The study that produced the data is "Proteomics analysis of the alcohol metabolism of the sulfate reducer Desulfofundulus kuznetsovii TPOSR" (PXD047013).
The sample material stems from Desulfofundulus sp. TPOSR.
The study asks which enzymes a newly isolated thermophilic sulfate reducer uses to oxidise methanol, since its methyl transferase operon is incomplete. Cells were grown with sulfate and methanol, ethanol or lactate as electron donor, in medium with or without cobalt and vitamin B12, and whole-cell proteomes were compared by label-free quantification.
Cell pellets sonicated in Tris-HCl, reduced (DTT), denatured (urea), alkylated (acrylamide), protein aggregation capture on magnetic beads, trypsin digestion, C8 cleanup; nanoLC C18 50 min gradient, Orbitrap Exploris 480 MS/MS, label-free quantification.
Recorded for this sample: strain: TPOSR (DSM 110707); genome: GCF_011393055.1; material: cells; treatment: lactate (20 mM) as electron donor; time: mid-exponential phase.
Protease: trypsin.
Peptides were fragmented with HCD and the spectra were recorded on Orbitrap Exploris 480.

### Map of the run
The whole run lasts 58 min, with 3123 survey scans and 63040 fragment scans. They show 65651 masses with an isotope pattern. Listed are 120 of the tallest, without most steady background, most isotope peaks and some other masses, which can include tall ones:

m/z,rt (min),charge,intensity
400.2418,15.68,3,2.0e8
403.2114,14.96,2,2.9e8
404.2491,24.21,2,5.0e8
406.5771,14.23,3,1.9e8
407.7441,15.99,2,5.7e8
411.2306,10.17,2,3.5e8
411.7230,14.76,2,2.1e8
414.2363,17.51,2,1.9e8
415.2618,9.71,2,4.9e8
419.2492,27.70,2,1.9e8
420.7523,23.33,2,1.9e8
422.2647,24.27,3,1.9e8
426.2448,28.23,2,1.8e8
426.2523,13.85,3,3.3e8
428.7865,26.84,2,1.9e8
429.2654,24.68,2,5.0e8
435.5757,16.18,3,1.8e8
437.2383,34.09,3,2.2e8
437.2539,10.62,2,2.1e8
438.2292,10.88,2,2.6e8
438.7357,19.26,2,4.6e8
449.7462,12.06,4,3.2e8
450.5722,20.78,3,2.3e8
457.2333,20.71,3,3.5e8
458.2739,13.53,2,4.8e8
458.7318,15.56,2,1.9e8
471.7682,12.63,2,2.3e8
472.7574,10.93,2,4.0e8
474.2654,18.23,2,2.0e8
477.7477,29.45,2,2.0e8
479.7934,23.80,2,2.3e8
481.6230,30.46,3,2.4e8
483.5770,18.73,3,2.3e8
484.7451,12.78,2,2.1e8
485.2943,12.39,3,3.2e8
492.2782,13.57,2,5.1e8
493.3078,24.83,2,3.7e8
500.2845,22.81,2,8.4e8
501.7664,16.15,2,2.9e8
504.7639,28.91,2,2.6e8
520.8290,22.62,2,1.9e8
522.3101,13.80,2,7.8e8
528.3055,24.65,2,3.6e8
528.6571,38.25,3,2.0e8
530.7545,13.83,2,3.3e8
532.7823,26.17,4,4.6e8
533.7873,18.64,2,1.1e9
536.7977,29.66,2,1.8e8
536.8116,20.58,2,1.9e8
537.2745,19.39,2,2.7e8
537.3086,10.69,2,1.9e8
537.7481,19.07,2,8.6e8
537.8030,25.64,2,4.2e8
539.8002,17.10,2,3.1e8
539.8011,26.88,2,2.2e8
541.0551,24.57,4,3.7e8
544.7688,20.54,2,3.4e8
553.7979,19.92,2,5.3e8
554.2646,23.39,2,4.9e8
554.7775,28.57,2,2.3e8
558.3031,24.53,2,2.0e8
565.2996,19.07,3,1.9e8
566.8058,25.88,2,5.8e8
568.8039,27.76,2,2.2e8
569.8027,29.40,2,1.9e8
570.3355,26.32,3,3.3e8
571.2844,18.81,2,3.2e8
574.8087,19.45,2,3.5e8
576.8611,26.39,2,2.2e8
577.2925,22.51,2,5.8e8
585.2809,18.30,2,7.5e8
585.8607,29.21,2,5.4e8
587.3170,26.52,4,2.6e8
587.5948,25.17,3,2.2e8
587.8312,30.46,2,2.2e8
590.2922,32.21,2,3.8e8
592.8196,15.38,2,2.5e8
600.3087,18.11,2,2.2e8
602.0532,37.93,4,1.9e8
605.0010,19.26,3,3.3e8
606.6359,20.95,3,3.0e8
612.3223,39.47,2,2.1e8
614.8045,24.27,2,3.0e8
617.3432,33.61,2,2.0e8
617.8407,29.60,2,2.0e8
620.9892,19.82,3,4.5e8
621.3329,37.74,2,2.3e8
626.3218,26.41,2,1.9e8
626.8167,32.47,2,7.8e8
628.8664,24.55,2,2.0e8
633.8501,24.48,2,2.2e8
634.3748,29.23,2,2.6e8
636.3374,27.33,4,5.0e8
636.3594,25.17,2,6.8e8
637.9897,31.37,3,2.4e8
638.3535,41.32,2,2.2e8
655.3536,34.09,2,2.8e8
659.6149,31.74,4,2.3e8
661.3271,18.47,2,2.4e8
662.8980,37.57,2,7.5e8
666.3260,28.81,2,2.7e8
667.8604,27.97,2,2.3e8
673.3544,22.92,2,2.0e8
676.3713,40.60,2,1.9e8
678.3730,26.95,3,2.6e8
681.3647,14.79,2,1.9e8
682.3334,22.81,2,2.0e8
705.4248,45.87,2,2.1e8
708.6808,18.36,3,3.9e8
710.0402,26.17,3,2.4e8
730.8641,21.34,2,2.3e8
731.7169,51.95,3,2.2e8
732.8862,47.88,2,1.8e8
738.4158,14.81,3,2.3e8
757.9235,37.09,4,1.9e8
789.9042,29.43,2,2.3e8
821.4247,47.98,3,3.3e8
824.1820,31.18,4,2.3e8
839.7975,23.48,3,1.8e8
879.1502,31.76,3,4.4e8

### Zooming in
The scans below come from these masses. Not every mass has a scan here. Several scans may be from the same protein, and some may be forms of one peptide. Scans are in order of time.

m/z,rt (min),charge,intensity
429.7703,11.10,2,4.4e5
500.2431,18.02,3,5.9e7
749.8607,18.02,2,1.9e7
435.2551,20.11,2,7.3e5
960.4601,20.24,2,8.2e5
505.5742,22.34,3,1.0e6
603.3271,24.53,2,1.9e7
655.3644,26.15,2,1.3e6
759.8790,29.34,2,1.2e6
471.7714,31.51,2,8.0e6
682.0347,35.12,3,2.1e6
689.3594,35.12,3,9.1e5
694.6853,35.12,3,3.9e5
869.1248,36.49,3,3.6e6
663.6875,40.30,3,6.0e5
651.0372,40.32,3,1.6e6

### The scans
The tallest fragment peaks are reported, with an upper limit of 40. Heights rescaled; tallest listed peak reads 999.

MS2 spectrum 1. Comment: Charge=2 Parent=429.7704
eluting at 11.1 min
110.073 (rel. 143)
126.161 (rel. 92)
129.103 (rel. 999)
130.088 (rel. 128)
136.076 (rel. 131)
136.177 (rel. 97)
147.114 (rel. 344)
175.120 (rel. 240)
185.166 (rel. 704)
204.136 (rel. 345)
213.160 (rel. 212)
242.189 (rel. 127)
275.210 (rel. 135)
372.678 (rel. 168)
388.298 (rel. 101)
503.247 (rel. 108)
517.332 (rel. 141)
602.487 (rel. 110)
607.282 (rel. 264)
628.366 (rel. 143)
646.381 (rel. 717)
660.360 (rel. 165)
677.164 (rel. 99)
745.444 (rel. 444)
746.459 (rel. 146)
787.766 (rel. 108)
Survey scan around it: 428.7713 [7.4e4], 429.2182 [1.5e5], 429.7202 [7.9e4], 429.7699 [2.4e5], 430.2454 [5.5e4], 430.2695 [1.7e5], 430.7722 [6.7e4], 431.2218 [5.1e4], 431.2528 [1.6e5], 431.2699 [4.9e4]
Interpretation: LVEELKK, high, 95%
Source protein: NADH-quinone oxidoreductase subunit F (SAMN02745219_03254, A0A1M6LVU7, Desulfofundulus thermosubterraneus)
Peak annotations:
129.103 y1-18
130.088 y1-17
147.114 y1
185.166 a2
213.160 b2
242.189 internal-LK
275.210 y2
388.298 y3
517.332 y4
628.366 y5-18
646.381 y5
745.444 y6

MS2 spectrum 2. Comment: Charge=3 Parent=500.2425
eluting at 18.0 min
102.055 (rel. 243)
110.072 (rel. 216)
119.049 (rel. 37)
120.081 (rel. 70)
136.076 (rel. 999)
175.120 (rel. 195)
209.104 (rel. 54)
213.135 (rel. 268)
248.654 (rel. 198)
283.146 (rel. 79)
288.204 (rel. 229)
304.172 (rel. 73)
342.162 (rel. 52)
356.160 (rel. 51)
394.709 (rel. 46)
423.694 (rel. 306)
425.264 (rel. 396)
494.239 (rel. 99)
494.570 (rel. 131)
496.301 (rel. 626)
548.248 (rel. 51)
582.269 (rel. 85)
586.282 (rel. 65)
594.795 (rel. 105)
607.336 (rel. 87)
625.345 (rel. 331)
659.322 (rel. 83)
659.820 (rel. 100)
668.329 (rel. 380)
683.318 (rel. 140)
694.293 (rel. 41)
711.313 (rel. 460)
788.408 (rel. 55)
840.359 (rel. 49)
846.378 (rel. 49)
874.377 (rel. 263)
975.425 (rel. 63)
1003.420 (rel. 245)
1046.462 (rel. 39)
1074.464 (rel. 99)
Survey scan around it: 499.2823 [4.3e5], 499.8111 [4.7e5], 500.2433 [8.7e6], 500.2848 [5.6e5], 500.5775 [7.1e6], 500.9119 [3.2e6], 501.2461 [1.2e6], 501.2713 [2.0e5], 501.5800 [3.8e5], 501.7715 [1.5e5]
Interpretation: YFRDEYEAHIR, very high, 99%
Source protein: NADH-quinone oxidoreductase subunit F (SAMN02745219_03254, A0A1M6LVU7, Desulfofundulus thermosubterraneus)
Peak annotations:
102.055 immonium E
110.072 immonium H
120.081 immonium F
136.076 immonium Y
175.120 y1
209.104 internal-AH
213.135 y3^2
248.654 y4^2
283.146 a2
288.204 y2
304.172 y5-18^2
356.160 b5^2
394.709 y6^2
425.264 y3
494.239 precursor-18^3
494.570 precursor-17^3
496.301 y4
548.248 internal-FRDE
582.269 b4
586.282 y9-17^2
594.795 y9^2
607.336 y5-18
625.345 y5
659.322 y10-18^2
659.820 y10-17^2
668.329 y10^2
683.318 a5
711.313 b5
788.408 y6
846.378 a6
874.377 b6
975.425 a7
1003.420 b7
1046.462 a8
1074.464 b8

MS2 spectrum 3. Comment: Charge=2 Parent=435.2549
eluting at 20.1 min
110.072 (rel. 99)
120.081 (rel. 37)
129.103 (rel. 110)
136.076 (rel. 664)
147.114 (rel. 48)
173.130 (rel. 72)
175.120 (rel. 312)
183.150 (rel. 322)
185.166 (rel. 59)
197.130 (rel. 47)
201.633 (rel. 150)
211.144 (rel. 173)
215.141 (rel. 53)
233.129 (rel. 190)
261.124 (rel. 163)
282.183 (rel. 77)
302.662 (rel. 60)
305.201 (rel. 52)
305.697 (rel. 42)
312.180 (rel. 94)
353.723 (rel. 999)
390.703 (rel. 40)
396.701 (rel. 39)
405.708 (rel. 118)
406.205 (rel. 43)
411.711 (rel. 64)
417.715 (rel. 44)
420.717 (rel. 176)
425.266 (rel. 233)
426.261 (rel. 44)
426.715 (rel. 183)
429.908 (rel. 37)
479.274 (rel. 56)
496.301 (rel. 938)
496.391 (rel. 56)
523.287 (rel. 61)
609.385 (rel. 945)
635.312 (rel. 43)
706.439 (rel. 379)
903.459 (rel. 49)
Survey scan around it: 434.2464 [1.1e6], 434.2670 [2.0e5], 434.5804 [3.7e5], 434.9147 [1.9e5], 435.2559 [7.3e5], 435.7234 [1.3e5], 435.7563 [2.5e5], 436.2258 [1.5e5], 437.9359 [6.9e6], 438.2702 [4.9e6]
Interpretation: YPLAIHR, very high, 99%
Source protein: NADH-quinone oxidoreductase subunit F (SAMN02745219_03254, A0A1M6LVU7, Desulfofundulus thermosubterraneus)
Peak annotations:
110.072 immonium H
136.076 immonium Y
175.120 y1
183.150 internal-PL-28
211.144 internal-PL
233.129 a2
261.124 b2
282.183 internal-PLA
312.180 y2
353.723 y6^2
425.266 y3
479.274 y4-17
496.301 y4
609.385 y5
706.439 y6

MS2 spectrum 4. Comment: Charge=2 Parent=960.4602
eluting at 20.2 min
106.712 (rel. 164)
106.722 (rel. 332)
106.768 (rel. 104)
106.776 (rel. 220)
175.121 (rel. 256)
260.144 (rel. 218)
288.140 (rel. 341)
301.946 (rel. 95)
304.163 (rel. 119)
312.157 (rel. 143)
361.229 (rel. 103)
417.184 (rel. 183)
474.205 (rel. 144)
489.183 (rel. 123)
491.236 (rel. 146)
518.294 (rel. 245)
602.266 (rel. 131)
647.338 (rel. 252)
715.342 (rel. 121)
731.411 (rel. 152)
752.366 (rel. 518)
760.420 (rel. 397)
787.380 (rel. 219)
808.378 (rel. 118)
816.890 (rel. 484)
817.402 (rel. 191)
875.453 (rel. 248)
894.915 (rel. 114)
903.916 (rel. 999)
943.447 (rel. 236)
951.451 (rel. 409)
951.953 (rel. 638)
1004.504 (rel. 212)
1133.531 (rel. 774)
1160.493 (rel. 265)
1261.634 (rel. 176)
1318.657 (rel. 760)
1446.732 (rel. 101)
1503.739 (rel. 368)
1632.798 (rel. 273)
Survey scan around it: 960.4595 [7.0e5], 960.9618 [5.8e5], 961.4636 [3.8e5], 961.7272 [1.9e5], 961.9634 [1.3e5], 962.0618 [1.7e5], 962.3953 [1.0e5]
Interpretation: IC[Propionamide]EGQGKEEDIETLER, very high, 99%
Source protein: NADH-quinone oxidoreductase subunit F (SAMN02745219_03254, A0A1M6LVU7, Desulfofundulus thermosubterraneus)
Peak annotations:
175.121 y1
260.144 a2
288.140 b2
304.163 y2
417.184 b3
474.205 b4
518.294 y4
602.266 b5
647.338 y5
715.342 y12-17^2
752.366 y13^2
760.420 y6
787.380 b7
808.378 y14-17^2
816.890 y14^2
875.453 y7
894.915 y15-18^2
903.916 y15^2
951.451 precursor-18^2
951.953 precursor-17^2
1004.504 y8
1133.531 y9
1160.493 b10
1261.634 y10
1318.657 y11
1446.732 y12
1503.739 y13
1632.798 y14

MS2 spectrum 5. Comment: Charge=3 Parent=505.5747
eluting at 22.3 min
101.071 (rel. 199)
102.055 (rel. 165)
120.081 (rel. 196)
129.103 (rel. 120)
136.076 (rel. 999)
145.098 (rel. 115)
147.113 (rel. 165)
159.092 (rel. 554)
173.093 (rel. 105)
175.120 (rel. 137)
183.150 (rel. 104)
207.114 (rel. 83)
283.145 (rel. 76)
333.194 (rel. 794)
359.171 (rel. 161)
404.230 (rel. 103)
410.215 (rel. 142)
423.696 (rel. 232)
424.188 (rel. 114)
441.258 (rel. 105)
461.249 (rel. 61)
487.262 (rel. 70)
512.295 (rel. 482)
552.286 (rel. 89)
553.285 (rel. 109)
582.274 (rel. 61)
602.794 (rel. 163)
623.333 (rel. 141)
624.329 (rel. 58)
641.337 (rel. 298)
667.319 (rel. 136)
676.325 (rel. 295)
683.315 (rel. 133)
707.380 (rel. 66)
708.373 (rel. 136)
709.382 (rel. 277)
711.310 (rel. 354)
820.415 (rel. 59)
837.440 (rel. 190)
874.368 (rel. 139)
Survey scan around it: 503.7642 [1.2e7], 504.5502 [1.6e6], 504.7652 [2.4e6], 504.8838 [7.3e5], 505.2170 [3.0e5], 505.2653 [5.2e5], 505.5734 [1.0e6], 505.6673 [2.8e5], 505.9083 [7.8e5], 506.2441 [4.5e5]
Compared with scan 2, this peptide measures about 16.00 Da heavier. Recurring here: scan 2's b4, b5, b6 and y1. Moved by the same mass, divided by the ion's charge: scan 2's y3 to 441.258, y4 to 512.295, y5 to 641.337, y9^2 to 602.794, y10^2 to 676.325.
Interpretation: YFRDEYEAH[Oxidation]IR, moderate, 75%
Source protein: NADH-quinone oxidoreductase subunit F (SAMN02745219_03254, A0A1M6LVU7, Desulfofundulus thermosubterraneus), if the peptide is right
Peak annotations:
102.055 immonium E
120.081 immonium F
136.076 immonium Y
175.120 y1
283.145 a2
441.258 y3
512.295 y4
582.274 b4
602.794 y9^2
623.333 y5-18
641.337 y5
667.319 y10-18^2
676.325 y10^2
683.315 a5
711.310 b5
874.368 b6

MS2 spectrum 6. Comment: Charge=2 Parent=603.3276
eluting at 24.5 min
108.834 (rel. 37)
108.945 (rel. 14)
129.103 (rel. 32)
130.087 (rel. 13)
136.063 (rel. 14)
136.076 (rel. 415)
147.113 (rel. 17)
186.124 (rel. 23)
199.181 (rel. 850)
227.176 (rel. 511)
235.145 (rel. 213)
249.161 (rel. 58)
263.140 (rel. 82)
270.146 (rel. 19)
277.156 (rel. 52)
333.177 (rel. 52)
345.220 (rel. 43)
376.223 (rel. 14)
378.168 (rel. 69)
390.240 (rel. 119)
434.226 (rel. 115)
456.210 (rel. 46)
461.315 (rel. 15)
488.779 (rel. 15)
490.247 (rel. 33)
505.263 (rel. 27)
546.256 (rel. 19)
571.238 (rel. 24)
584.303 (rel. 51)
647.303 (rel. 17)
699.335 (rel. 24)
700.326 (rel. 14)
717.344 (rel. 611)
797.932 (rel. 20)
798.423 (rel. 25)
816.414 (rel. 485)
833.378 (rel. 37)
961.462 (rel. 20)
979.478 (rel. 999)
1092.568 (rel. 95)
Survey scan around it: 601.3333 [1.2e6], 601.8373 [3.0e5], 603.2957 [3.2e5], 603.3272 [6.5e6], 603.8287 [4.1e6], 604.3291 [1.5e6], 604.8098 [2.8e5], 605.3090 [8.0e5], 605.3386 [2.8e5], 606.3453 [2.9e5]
Interpretation: LLYVDPATGEK, very high, 99%
Source protein: NADH-quinone oxidoreductase subunit F (SAMN02745219_03254, A0A1M6LVU7, Desulfofundulus thermosubterraneus)
Peak annotations:
129.103 y1-18
130.087 y1-17
136.076 immonium Y
147.113 y1
199.181 a2
227.176 b2
235.145 internal-YV-28
249.161 internal-LY-28
263.140 internal-YV
270.146 internal-PAT
277.156 internal-LY
333.177 y3
376.223 internal-LYV
378.168 internal-YVD
390.240 b3
434.226 y4
456.210 internal-PATGE
490.247 y9^2
505.263 y5
584.303 y6-18
699.335 y7-18
717.344 y7
816.414 y8
961.462 y9-18
979.478 y9
1092.568 y10

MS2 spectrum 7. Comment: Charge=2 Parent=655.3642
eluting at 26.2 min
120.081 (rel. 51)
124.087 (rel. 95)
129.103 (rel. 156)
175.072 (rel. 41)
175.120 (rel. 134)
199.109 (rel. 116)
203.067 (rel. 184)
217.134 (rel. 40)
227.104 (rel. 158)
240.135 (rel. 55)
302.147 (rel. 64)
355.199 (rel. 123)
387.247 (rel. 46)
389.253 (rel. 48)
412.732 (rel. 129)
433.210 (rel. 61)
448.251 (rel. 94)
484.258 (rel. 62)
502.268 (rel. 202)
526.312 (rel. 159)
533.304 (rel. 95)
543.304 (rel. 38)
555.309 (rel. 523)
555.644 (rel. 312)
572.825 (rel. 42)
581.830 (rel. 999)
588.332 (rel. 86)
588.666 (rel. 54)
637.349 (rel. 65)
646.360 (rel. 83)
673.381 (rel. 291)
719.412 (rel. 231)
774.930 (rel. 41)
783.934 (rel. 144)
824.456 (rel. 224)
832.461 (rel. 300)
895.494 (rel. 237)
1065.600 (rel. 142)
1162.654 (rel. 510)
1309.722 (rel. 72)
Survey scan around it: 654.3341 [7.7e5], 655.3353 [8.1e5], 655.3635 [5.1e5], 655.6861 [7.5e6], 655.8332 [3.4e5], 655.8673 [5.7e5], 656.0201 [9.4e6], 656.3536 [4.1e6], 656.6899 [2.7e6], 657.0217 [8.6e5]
Interpretation: FPK[Acetyl]AMVGAYKR, moderate, 70%
Source protein: Probable membrane transporter protein (SAMN02745219_00220, A0A1M6APR0, Desulfofundulus thermosubterraneus), if the peptide is right
Peak annotations:
120.081 immonium F
175.120 y1
217.134 a2
387.247 a3
412.732 y7^2
448.251 y8^2
533.304 y9^2
581.830 y10^2
646.360 precursor-18^2
824.456 y7
895.494 y8
1065.600 y9
1162.654 y10
1309.722 precursor

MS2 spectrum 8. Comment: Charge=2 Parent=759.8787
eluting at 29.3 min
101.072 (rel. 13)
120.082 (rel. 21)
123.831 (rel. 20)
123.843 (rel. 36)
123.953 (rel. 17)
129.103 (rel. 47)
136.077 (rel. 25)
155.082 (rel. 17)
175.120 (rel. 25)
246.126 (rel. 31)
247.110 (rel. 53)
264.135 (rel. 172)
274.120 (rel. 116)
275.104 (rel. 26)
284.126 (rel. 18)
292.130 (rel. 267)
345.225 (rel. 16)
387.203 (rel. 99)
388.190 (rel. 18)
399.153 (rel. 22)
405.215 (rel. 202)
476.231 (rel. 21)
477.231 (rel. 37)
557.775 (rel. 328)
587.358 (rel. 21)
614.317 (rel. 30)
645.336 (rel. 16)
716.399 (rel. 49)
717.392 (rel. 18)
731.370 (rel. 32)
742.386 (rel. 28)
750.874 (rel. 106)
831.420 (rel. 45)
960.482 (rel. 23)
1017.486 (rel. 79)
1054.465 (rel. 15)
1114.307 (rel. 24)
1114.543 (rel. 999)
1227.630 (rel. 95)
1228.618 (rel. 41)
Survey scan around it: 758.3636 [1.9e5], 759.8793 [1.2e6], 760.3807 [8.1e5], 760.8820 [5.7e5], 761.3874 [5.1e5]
Interpretation: QYIPGEDELEAVR, very high, 99%
Source protein: Flavorubredoxin (SAMN02745219_01640, A0A1M6G5M6, Desulfofundulus thermosubterraneus)
Peak annotations:
101.072 a1
136.077 immonium Y
155.082 internal-PG
175.120 y1
264.135 a2
274.120 b2-18
275.104 b2-17
284.126 internal-PGE
292.130 b2
345.225 y3
387.203 b3-18
388.190 b3-17
399.153 internal-PGED
405.215 b3
557.775 y10^2
587.358 y5
614.317 y11^2
716.399 y6
750.874 precursor-18^2
831.420 y7
960.482 y8
1017.486 y9
1114.543 y10
1227.630 y11

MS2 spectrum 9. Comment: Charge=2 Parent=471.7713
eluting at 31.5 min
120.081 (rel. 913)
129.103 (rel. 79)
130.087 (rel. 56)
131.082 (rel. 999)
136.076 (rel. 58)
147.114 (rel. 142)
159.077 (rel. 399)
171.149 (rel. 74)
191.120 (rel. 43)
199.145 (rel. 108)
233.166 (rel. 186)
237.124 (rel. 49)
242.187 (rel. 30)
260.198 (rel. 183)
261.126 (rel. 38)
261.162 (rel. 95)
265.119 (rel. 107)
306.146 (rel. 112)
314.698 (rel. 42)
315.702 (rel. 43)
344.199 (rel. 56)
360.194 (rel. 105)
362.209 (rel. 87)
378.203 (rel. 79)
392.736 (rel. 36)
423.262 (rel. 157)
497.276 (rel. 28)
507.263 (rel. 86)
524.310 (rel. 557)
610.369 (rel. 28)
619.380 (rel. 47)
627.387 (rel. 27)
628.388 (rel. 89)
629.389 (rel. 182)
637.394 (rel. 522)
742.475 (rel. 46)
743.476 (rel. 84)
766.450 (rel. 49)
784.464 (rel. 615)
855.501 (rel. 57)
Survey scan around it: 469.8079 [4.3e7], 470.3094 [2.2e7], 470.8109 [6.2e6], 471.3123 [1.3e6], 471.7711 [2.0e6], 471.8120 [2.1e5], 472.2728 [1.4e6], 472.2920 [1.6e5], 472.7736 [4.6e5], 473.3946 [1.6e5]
Interpretation: SAFLTYLK, very high, 99%
Source protein: Flavorubredoxin (SAMN02745219_01640, A0A1M6G5M6, Desulfofundulus thermosubterraneus)
Peak annotations:
120.081 immonium F
129.103 y1-18
130.087 y1-17
131.082 a2
136.076 immonium Y
147.114 y1
159.077 b2
233.166 internal-FL-28
237.124 internal-TY-28
242.187 y2-18
260.198 y2
261.162 internal-FL
265.119 internal-TY
306.146 b3
344.199 internal-FLT-18
360.194 internal-LTY-18
362.209 internal-FLT
378.203 internal-LTY
392.736 y6^2
423.262 y3
524.310 y4
619.380 y5-18
637.394 y5
766.450 y6-18
784.464 y6
855.501 y7

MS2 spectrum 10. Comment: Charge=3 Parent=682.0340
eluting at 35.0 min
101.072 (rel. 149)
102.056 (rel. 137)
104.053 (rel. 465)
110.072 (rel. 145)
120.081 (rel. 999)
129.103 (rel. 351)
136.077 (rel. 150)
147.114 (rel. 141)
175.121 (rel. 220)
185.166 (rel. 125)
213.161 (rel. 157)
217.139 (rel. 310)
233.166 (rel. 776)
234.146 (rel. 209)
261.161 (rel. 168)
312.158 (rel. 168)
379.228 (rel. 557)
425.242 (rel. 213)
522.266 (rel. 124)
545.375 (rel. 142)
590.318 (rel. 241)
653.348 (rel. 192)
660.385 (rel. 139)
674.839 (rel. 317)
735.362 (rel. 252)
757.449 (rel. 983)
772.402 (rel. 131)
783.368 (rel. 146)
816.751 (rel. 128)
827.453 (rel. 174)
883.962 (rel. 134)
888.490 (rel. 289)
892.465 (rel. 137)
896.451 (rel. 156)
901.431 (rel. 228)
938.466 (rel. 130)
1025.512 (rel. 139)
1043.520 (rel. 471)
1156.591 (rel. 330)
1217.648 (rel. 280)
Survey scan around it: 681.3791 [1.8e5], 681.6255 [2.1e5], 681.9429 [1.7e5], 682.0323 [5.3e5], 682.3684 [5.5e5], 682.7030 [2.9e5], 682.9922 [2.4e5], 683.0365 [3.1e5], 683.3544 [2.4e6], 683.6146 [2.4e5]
Interpretation: FLQTSHISEIMPDVLVSK, very high, 99%
Source protein: Flavorubredoxin (SAMN02745219_01640, A0A1M6G5M6, Desulfofundulus thermosubterraneus)
Peak annotations:
101.072 immonium Q
102.056 immonium E
104.053 immonium M
110.072 immonium H
120.081 immonium F
129.103 y1-18
147.114 y1
185.166 internal-VL-28
213.161 internal-VL
233.166 a2
234.146 y2
261.161 b2
312.158 internal-PDV
379.228 y7^2
425.242 internal-PDVL
522.266 b9^2
757.449 y7
827.453 b7
883.962 y16-17^2
888.490 y8
892.465 y16^2
1025.512 b9-18
1043.520 b9
1217.648 y11

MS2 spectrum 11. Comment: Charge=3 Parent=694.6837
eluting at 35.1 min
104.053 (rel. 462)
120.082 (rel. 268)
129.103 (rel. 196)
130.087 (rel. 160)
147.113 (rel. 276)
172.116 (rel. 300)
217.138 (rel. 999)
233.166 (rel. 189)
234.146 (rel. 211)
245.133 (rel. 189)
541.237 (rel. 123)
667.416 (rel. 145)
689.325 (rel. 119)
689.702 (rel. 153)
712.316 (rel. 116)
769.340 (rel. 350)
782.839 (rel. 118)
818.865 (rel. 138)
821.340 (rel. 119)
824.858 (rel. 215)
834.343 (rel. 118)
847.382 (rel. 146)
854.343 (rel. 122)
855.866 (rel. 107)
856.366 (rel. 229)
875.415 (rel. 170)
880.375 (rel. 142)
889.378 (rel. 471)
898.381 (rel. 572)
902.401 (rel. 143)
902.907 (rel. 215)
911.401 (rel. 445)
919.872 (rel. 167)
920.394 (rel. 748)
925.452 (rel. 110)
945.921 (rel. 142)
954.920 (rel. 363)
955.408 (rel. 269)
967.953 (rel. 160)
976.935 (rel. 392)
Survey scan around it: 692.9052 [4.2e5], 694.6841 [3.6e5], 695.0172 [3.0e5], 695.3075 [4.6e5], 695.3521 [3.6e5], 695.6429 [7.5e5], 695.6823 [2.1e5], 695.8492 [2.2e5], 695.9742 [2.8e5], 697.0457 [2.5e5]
Interpretation: FLQTSHISEIMPDVLVSK and a calcium ion in place of two protons (+37.947 Da), position not fixed by the fragments, low, 40%
Source protein: Flavorubredoxin (SAMN02745219_01640, A0A1M6G5M6, Desulfofundulus thermosubterraneus), if the peptide is right
Peak annotations:
104.053 immonium M
120.082 immonium F
129.103 y1-18
130.087 y1-17
147.113 y1
233.166 a2
234.146 y2
541.237 b9^2
769.340 b13^2
875.415 b15^2

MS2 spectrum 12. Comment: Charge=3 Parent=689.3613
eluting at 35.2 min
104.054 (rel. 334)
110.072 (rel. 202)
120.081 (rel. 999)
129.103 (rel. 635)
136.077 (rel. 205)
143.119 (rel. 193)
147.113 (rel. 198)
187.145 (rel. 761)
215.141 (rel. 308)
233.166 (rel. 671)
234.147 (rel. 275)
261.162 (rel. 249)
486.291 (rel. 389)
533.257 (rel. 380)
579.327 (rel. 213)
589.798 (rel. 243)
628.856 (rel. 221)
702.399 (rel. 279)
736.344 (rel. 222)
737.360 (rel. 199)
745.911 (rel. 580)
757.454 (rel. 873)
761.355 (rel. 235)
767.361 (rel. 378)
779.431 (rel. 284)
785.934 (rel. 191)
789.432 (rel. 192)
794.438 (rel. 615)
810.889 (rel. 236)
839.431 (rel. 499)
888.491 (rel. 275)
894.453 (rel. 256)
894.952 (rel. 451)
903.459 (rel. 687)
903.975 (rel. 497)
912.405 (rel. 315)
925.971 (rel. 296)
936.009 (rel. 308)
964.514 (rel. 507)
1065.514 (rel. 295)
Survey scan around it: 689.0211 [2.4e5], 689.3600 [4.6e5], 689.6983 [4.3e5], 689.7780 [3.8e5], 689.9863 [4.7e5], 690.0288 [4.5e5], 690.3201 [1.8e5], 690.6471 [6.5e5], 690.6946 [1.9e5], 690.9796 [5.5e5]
Against scan 10, this peptide measures about 21.98 Da heavier. The peaks in common include that scan's b2, y1, y2, y7 and y8. Moved by the same mass, divided by the ion's charge: scan 10's b9 to 1065.514, b9^2 to 533.257, y16^2 to 903.459.
Interpretation: FLQTSHISEIMPDVLVSK with a sodium ion in place of a proton (+21.982 Da); the site is not settled, high, 90%
Source protein: Flavorubredoxin (SAMN02745219_01640, A0A1M6G5M6, Desulfofundulus thermosubterraneus)
Peak annotations:
104.054 immonium M
110.072 immonium H
120.081 immonium F
129.103 y1-18
147.113 y1
215.141 y4-17^2
233.166 a2
234.147 y2
261.162 b2
533.257 b9^2
589.798 b10^2
757.454 y7
761.355 b13^2
810.889 b14^2
839.431 y15^2
888.491 y8
894.453 y16-18^2
894.952 y16-17^2
903.459 y16^2
1065.514 b9

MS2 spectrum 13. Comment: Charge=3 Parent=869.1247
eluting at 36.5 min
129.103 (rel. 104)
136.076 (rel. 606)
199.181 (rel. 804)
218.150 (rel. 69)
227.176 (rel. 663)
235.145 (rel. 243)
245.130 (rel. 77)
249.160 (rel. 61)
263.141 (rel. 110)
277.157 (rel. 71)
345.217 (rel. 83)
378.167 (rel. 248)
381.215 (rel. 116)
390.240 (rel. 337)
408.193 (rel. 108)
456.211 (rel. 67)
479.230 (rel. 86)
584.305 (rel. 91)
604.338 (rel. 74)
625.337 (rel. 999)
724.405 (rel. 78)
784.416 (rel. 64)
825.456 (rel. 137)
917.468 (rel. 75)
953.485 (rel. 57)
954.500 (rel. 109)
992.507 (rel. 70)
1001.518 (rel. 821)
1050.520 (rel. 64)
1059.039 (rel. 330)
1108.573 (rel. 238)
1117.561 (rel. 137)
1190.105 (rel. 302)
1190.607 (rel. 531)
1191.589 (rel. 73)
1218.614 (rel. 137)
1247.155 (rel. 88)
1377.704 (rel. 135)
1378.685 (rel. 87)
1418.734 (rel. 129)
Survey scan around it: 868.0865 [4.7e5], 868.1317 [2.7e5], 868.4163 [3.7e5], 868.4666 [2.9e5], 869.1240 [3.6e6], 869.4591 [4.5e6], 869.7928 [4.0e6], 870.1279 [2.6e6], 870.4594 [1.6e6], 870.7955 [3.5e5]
Compared with scan 6, the neutral mass is about 1399.71 Da heavier. The peaks in common include that scan's b2 and b3. Moved by the same mass, divided by the ion's charge: scan 6's y9^2 to 1190.105 (y21^2 here).
Interpretation: LLYVDPATGEKSLTYETVPFYAK, very high, 99%
Source protein: NADH-quinone oxidoreductase subunit F (SAMN02745219_03254, A0A1M6LVU7, Desulfofundulus thermosubterraneus)
Peak annotations:
129.103 y1-18
136.076 immonium Y
199.181 a2
218.150 y2
227.176 b2
235.145 internal-YV-28
245.130 internal-PF
249.160 internal-LY-28
263.141 internal-YV
277.157 internal-LY
378.167 internal-YVD
381.215 y3
390.240 b3
408.193 internal-PFY
456.211 internal-PATGE
479.230 internal-PFYA
584.305 internal-PATGEK
604.338 b5
625.337 y5
724.405 y6
825.456 y7
917.468 y16^2
954.500 y8
992.507 y18-18^2
1001.518 y18^2
1050.520 y19-17^2
1059.039 y19^2
1108.573 y20^2
1117.561 y9
1190.105 y21^2
1190.607 y21^2 13C
1218.614 y10
1418.734 y12

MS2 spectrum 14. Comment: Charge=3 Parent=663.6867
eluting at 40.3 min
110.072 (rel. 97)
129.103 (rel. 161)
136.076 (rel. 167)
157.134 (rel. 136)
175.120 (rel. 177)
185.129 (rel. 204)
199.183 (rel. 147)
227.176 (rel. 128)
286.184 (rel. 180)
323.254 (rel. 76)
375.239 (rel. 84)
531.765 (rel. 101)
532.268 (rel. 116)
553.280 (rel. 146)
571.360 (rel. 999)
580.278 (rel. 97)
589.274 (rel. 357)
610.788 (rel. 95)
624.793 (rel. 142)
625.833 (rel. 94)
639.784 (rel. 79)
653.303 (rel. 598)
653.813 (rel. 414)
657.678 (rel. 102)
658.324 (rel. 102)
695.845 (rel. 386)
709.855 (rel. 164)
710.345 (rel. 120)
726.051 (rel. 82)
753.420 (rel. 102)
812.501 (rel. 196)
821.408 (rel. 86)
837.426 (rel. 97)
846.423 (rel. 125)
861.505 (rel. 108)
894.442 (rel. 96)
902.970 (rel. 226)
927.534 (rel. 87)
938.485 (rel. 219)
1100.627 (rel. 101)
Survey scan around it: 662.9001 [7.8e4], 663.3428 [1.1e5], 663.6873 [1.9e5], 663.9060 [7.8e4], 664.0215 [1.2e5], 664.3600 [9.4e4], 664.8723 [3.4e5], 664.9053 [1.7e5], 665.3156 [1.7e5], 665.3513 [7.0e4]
Interpretation: IALALQDGLEDAGIPVTVR, carrying a calcium ion in place of two protons (+37.947 Da) at an undetermined site, low, 40%
Source protein: Flavorubredoxin (SAMN02745219_01640, A0A1M6G5M6, Desulfofundulus thermosubterraneus), if the peptide is right
Peak annotations:
157.134 a2
175.120 y1
185.129 b2
286.184 y5^2
375.239 y3
571.360 y5
657.678 precursor-18^3
812.501 y8
837.426 y16-18^2
846.423 y16^2
902.970 y17^2
927.534 y9
938.485 y18^2

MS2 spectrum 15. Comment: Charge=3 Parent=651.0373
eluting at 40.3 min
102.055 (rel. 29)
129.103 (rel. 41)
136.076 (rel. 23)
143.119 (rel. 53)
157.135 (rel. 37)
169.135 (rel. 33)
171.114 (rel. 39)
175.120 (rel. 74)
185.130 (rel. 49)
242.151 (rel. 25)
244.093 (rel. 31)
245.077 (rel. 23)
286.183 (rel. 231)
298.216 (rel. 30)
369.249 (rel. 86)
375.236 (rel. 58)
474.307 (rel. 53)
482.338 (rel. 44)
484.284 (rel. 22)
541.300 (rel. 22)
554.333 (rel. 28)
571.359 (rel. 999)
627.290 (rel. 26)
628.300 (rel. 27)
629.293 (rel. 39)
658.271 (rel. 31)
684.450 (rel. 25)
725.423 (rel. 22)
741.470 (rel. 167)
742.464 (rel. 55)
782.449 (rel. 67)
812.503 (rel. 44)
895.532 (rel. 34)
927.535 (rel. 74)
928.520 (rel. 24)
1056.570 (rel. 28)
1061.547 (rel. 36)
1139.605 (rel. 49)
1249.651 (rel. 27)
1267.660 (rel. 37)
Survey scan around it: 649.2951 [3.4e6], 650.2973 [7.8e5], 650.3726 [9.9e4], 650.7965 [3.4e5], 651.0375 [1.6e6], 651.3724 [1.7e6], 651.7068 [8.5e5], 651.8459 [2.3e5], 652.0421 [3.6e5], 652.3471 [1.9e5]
Interpretation: IALALQDGLEDAGIPVTVR, very high, 99%
Source protein: Flavorubredoxin (SAMN02745219_01640, A0A1M6G5M6, Desulfofundulus thermosubterraneus)
Peak annotations:
102.055 immonium E
143.119 internal-GL-28
157.135 a2
171.114 internal-GL
175.120 y1
185.130 b2
242.151 internal-LQ
244.093 internal-QD
245.077 internal-ED
286.183 y5^2
298.216 b3
369.249 b4
375.236 y3
474.307 y4
482.338 b5
554.333 y5-17
571.359 y5
684.450 y6
725.423 b7
741.470 y7
782.449 b8
812.503 y8
895.532 b9
927.535 y9
1056.570 y10
1139.605 b11
1249.651 b13-18
1267.660 b13

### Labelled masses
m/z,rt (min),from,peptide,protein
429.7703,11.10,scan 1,LVEELKK,NADH-quinone oxidoreductase subunit F (A0A1M6LVU7)
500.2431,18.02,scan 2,YFRDEYEAHIR,NADH-quinone oxidoreductase subunit F (A0A1M6LVU7)
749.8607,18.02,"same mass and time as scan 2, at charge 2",YFRDEYEAHIR,NADH-quinone oxidoreductase subunit F (A0A1M6LVU7)
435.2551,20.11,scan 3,YPLAIHR,NADH-quinone oxidoreductase subunit F (A0A1M6LVU7)
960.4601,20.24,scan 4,IC[Propionamide]EGQGKEEDIETLER,NADH-quinone oxidoreductase subunit F (A0A1M6LVU7)
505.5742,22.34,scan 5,YFRDEYEAH[Oxidation]IR (uncertain),"NADH-quinone oxidoreductase subunit F (A0A1M6LVU7), if the peptide is right"
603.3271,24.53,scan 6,LLYVDPATGEK,NADH-quinone oxidoreductase subunit F (A0A1M6LVU7)
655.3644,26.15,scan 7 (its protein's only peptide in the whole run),FPK[Acetyl]AMVGAYKR (uncertain),"Probable membrane transporter protein (A0A1M6APR0), if the peptide is right (rests on one peptide)"
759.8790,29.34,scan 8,QYIPGEDELEAVR,Flavorubredoxin (A0A1M6G5M6)
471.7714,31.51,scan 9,SAFLTYLK,Flavorubredoxin (A0A1M6G5M6)
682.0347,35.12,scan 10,FLQTSHISEIMPDVLVSK,Flavorubredoxin (A0A1M6G5M6)
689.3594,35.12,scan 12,FLQTSHISEIMPDVLVSK with a sodium ion in place of a proton (+21.982 Da) (unlocalised),Flavorubredoxin (A0A1M6G5M6)
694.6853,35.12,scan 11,"FLQTSHISEIMPDVLVSK plus a calcium ion in place of two protons (+37.947 Da), site not determined (only a guess)","Flavorubredoxin (A0A1M6G5M6), if the peptide is right"
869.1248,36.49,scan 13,LLYVDPATGEKSLTYETVPFYAK,NADH-quinone oxidoreductase subunit F (A0A1M6LVU7)
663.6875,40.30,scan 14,"IALALQDGLEDAGIPVTVR plus a calcium ion in place of two protons (+37.947 Da), site not determined (only a guess)","Flavorubredoxin (A0A1M6G5M6), if the peptide is right"
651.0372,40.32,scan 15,IALALQDGLEDAGIPVTVR,Flavorubredoxin (A0A1M6G5M6)

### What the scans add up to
- Scans 1, 2, 3, 4, 6 and 13: 6 peptides of NADH-quinone oxidoreductase subunit F (SAMN02745219_03254, A0A1M6LVU7, Desulfofundulus thermosubterraneus). These scans cover residues 81-87, 145-167, 293-299, 528-543 and 570-580 of its 650 residues. Scan 5 may belong here too.
- Scans 8, 9, 10, 12 and 15: 4 peptides of Flavorubredoxin (SAMN02745219_01640, A0A1M6G5M6, Desulfofundulus thermosubterraneus). These scans cover residues 263-299, 317-324 and 368-380 of its 390 residues. Scans 11 and 14 may belong here too.